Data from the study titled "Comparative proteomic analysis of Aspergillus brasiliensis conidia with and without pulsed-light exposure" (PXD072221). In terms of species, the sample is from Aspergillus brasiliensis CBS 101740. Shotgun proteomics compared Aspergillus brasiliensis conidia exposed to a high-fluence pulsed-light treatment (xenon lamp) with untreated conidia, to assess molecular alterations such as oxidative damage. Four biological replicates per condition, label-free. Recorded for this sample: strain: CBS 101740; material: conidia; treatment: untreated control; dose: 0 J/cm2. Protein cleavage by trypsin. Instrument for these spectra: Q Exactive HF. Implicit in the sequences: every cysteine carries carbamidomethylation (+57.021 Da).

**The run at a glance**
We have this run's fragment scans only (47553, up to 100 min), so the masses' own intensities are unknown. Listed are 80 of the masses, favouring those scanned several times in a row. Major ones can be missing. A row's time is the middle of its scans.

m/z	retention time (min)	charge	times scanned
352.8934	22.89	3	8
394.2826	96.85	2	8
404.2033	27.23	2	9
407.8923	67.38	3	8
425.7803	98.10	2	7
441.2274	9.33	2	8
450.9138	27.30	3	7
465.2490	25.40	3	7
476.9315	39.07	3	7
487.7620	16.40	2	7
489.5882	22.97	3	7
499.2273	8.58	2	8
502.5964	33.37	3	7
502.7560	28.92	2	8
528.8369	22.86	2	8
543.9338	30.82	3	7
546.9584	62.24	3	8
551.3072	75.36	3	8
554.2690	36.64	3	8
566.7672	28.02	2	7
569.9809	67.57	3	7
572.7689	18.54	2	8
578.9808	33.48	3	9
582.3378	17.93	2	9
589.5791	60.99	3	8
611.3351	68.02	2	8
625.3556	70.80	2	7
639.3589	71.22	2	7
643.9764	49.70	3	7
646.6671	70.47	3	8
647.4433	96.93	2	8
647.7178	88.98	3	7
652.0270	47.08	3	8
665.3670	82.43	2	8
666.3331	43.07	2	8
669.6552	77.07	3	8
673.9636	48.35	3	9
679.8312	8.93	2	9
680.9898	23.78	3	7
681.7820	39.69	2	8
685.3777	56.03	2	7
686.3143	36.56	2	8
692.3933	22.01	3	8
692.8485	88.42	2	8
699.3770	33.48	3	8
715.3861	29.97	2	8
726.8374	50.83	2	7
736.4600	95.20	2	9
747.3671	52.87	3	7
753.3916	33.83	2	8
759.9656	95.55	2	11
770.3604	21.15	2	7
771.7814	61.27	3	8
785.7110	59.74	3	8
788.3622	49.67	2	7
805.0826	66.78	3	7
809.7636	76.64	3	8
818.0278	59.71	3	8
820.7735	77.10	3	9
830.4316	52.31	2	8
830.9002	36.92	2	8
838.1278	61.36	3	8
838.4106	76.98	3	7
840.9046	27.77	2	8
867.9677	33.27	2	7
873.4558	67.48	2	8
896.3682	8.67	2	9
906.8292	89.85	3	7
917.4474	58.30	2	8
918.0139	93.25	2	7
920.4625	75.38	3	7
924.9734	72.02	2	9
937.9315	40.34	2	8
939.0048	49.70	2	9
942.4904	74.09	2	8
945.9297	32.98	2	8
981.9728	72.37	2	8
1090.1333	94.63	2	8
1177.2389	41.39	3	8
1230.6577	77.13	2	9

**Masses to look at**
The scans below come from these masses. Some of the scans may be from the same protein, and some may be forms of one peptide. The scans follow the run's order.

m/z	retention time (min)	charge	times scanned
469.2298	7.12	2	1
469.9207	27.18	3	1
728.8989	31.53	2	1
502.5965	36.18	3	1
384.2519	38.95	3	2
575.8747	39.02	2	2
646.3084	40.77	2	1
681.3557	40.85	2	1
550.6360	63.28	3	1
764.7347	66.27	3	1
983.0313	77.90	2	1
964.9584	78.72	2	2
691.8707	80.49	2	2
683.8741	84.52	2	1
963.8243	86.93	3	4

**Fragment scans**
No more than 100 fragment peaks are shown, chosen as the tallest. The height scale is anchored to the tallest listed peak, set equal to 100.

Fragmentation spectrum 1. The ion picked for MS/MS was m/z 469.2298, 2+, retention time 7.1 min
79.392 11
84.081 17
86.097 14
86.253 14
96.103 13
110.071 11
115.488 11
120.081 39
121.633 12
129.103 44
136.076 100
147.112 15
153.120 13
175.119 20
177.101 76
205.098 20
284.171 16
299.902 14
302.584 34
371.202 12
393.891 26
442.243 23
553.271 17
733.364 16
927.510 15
Peak identities: 84.081 [K-NH3 immonium], 110.071 [H immonium], 120.081 [F immonium], 129.103 [y1-H2O], 136.076 [Y immonium], 147.112 [y1], 177.101 [a2], 205.098 [b2], 284.171 [y2], 371.202 [y3], 442.243 [y4], 553.271 [y5-NH3], 733.364 [y6]
Match: GFYQASHK
Certainty: 0.99
Alternative assignments: n/a

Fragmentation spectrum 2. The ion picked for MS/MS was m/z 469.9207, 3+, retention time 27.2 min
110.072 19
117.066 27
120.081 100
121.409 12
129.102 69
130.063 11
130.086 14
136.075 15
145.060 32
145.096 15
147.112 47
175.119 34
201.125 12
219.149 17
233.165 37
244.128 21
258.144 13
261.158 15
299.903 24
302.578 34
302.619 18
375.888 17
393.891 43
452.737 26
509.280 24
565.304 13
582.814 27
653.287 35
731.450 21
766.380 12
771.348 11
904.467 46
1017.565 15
Peak identities: 117.066 [a2], 120.081 [F immonium], 129.102 [y1-H2O], 130.086 [y1-NH3], 145.060 [b2], 147.112 [y1], 233.165 [int(FL-CO)], 244.128 [b3], 258.144 [y2-NH3], 261.158 [int(FL)], 452.737 [y8 2+], 509.280 [y9 2+], 582.814 [y10 2+], 904.467 [y8], 1017.565 [y9]
Match: SGVFLGSKDEIQK
Certainty: 0.90
Alternative assignments: n/a

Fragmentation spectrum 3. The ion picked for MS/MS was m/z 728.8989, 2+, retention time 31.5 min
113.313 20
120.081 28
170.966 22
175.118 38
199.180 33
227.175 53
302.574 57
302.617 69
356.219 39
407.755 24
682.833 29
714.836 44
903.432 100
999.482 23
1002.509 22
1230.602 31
Peak identities: 175.118 [y1], 199.180 [a2], 227.175 [b2], 356.219 [b3], 903.432 [y7], 1002.509 [y8], 1230.602 [y10]
Match: LLEVVPEHIHDR
Certainty: 0.90
Alternative assignments: n/a

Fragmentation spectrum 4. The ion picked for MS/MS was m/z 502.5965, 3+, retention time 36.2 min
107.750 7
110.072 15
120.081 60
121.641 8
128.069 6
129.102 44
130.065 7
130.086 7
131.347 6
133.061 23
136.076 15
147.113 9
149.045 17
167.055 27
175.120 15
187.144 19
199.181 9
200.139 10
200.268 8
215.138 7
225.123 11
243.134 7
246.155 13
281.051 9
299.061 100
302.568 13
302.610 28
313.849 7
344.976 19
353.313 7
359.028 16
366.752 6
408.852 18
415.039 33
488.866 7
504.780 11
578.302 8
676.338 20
Peak identities: nothing assigned
Match: unassigned

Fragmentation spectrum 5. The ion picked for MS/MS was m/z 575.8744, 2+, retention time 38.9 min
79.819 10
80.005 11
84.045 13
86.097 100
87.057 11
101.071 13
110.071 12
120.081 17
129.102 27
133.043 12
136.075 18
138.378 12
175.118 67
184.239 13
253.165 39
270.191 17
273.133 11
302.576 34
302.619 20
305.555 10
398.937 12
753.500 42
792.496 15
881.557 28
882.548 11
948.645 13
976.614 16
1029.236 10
Peak identities: 84.045 [Q-NH3 immonium], 86.097 [L/I immonium], 101.071 [Q immonium], 175.118 [y1], 253.165 [b2-NH3], 270.191 [b2], 753.500 [y7], 792.496 [b7], 881.557 [y8], 976.614 [b9]
Match: IRQPLLAALR
Certainty: 0.90
Alternative assignments: n/a

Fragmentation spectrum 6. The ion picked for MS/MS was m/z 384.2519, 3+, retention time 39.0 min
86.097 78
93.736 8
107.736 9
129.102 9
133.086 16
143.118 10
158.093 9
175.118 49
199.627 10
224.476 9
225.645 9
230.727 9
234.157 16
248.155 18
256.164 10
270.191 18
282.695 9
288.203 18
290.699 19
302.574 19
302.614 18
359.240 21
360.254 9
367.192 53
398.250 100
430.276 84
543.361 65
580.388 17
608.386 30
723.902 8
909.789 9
Peak identities: 86.097 [L/I immonium], 158.093 [y1-NH3], 175.118 [y1], 199.627 [b3 2+], 248.155 [b4 2+], 256.164 [int(LAA)], 270.191 [b2], 288.203 [y2], 359.240 [y3], 398.250 [b3], 430.276 [y4], 543.361 [y5], 580.388 [a5], 608.386 [b5]
Match: IRQPLLAALR
Certainty: 0.99
Alternative assignments: n/a

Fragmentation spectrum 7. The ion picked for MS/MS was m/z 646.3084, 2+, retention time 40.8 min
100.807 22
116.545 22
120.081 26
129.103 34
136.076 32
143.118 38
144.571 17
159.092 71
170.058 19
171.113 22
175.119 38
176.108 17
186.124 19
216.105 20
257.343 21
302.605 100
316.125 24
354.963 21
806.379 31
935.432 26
Peak identities: 143.118 [a2], 159.092 [W immonium], 171.113 [b2], 175.119 [y1], 806.379 [y7], 935.432 [y8]
Match: AVWEAENM[Oxidation]LGR
Certainty: 0.90
Alternative assignments: n/a

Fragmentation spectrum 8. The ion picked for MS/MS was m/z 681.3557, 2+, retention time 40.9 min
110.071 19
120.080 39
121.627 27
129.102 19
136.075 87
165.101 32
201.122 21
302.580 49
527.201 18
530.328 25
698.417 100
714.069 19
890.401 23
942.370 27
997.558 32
Peak identities: 129.102 [y1-H2O], 136.075 [Y immonium], 201.122 [y2-NH3], 530.328 [y5], 698.417 [y7], 997.558 [y10]
Match: NSYGELPAAQIAK
Certainty: 0.90
Alternative assignments: n/a

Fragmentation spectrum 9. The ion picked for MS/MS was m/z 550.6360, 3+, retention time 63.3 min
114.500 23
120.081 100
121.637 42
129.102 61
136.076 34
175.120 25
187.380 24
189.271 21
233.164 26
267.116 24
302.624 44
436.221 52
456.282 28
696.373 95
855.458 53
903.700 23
Peak identities: 120.081 [F immonium], 129.102 [y1-H2O], 436.221 [y4], 456.282 [b4], 696.373 [y6], 855.458 [b8]
Match: KLDVIGNDVFISAMK
Certainty: 0.90
Alternative assignments: n/a

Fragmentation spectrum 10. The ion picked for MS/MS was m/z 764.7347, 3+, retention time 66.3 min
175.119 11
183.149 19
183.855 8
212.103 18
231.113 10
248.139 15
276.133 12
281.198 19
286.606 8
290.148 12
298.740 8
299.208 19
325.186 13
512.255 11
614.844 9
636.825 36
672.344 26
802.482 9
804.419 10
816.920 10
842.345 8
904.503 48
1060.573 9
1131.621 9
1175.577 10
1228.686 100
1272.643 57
Peak identities: 175.119 [y1], 248.139 [a2], 276.133 [b2], 290.148 [int(AAF)], 636.825 [y11 2+], 672.344 [y12 2+], 802.482 [y7], 816.920 [y15 2+], 1060.573 [y9], 1175.577 [y10], 1272.643 [y11]
Match: QFVATLAAFAPDEESKAEIVR
Certainty: 0.90
Alternative assignments: n/a

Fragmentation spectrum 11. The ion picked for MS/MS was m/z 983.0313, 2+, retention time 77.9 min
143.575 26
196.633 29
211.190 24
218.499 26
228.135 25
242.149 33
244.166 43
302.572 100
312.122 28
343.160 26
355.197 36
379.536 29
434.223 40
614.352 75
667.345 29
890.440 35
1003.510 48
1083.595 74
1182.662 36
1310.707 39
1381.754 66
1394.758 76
Peak identities: 242.149 [b3], 244.166 [y2], 343.160 [int(DQV)], 355.197 [y3-NH3], 1083.595 [y9], 1182.662 [y10], 1310.707 [y11], 1381.754 [y12]
Match: GAIDQVAQVAQINWVQPK
Certainty: 0.90
Alternative assignments: n/a

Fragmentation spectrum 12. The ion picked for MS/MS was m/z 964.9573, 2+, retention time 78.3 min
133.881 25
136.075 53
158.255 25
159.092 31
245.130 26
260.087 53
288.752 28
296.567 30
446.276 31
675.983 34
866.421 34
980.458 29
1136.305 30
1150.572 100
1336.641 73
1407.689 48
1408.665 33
Peak identities: 136.075 [Y immonium], 159.092 [W immonium], 260.087 [b3], 446.276 [y4], 866.421 [y8], 980.458 [y9], 1150.572 [y11], 1336.641 [y12], 1407.689 [y13]
Match: SGDVYAWGLNSFGETGIR
Certainty: 0.90
Alternative assignments: n/a

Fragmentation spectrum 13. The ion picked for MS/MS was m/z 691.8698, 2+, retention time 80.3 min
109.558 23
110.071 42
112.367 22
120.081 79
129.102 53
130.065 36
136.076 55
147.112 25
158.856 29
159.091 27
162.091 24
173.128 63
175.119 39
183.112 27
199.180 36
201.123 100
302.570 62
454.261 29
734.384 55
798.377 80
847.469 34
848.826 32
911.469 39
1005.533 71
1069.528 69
Peak identities: 120.081 [F immonium], 173.128 [a2], 175.119 [y1], 183.112 [b2-H2O], 201.123 [b2], 454.261 [b5-H2O], 734.384 [y6-CH4SO], 798.377 [y6], 847.469 [y7-CH4SO], 911.469 [y7], 1005.533 [y9-CH4SO], 1069.528 [y9]
Match: ISLSALTEM[Oxidation]VFR
Certainty: 0.90
Alternative assignments: n/a

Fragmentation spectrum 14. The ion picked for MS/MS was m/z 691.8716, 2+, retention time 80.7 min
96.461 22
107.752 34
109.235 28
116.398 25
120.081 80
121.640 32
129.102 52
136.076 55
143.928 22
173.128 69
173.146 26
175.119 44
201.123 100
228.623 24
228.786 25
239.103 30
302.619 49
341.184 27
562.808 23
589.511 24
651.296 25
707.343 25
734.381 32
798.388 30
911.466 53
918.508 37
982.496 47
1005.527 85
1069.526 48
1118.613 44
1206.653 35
The same precursor as scan 13 and at about the same time. Recurring here: scan 13's b2, y1, y6, y7 and y9.
Peak identities: 120.081 [F immonium], 173.128 [a2], 175.119 [y1], 201.123 [b2], 734.381 [y6-CH4SO], 798.388 [y6], 911.466 [y7], 918.508 [y8-CH4SO], 982.496 [y8], 1069.526 [y9], 1118.613 [y10-CH4SO]
Match: ISLSALTEM[Oxidation]VFR
Certainty: 0.99
Alternative assignments: n/a

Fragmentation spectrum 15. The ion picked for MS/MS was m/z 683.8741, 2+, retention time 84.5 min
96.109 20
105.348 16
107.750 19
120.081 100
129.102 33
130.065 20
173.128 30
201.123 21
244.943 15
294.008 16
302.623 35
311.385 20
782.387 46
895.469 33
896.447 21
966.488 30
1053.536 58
Relative to scan 13, the neutral mass is about 15.99 Da lighter. The peaks in common include scan 13's b2. Shifted by that mass: that scan's y6 to 782.387, y7 to 895.469, y9 to 1053.536.
Peak identities: 120.081 [F immonium], 173.128 [a2], 201.123 [b2], 782.387 [y6], 895.469 [y7], 1053.536 [y9]
Match: ISLSALTEMVFR
Certainty: 0.90
Alternative assignments: n/a

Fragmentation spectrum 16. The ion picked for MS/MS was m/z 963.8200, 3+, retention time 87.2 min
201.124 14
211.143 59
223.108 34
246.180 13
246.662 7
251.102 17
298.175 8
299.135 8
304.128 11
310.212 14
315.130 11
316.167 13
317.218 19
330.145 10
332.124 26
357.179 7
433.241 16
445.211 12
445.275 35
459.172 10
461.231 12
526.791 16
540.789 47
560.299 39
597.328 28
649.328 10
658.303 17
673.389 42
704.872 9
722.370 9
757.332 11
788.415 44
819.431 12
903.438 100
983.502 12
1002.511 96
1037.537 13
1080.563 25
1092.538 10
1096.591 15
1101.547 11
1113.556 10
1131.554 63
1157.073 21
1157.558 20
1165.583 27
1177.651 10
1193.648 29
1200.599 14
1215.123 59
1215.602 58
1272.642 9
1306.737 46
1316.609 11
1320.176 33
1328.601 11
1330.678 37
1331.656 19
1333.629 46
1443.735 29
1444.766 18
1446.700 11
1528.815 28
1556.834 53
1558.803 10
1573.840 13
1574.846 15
Peak identities: nothing assigned
Match: unknown

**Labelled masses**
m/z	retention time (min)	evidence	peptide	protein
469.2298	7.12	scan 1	GFYQASHK	PCI domain-containing protein (A0A1L9V346)
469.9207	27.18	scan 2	SGVFLGSKDEIQK	Fructose-1,6-bisphosphatase (A0A1L9UH61)
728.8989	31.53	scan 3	LLEVVPEHIHDR	Fructose-1,6-bisphosphatase (A0A1L9UH61)
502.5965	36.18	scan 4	unknown	-
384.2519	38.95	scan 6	IRQPLLAALR	PCI domain-containing protein (A0A1L9V346)
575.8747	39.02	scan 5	IRQPLLAALR	PCI domain-containing protein (A0A1L9V346)
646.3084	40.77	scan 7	AVWEAENM[Oxidation]LGR	Uncharacterized protein (A0A1L9U5B3)
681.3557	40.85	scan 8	NSYGELPAAQIAK	Intimal thickness related receptor IRP domain-containing protein (A0A1L9V0L0)
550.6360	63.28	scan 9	KLDVIGNDVFISAMK	Fructose-1,6-bisphosphatase (A0A1L9UH61)
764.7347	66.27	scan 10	QFVATLAAFAPDEESKAEIVR	cprA
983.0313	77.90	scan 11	GAIDQVAQVAQINWVQPK	PCI domain-containing protein (A0A1L9UNM1)
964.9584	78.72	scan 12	SGDVYAWGLNSFGETGIR	RCC1-like domain-containing protein (A0A1L9UYM6)
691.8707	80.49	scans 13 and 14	ISLSALTEM[Oxidation]VFR	PCI domain-containing protein (A0A1L9UNM1)
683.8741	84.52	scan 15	ISLSALTEMVFR	PCI domain-containing protein (A0A1L9UNM1)
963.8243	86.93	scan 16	unknown	-

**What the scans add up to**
- Scans 1, 5 and 6: 2 peptides of PCI domain-containing protein (ASPBRDRAFT_112510, A0A1L9V346). These scans cover residues 332-341 and 429-436 of its 1112 residues.
- Scans 2, 3 and 9: 3 peptides of Fructose-1,6-bisphosphatase (ASPBRDRAFT_126596, A0A1L9UH61). These scans cover residues 84-98 and 321-345 of its 355 residues.
- Scans 11, 13, 14 and 15: 2 peptides of PCI domain-containing protein (ASPBRDRAFT_194194, A0A1L9UNM1). These scans cover residues 276-287 and 326-343 of its 381 residues.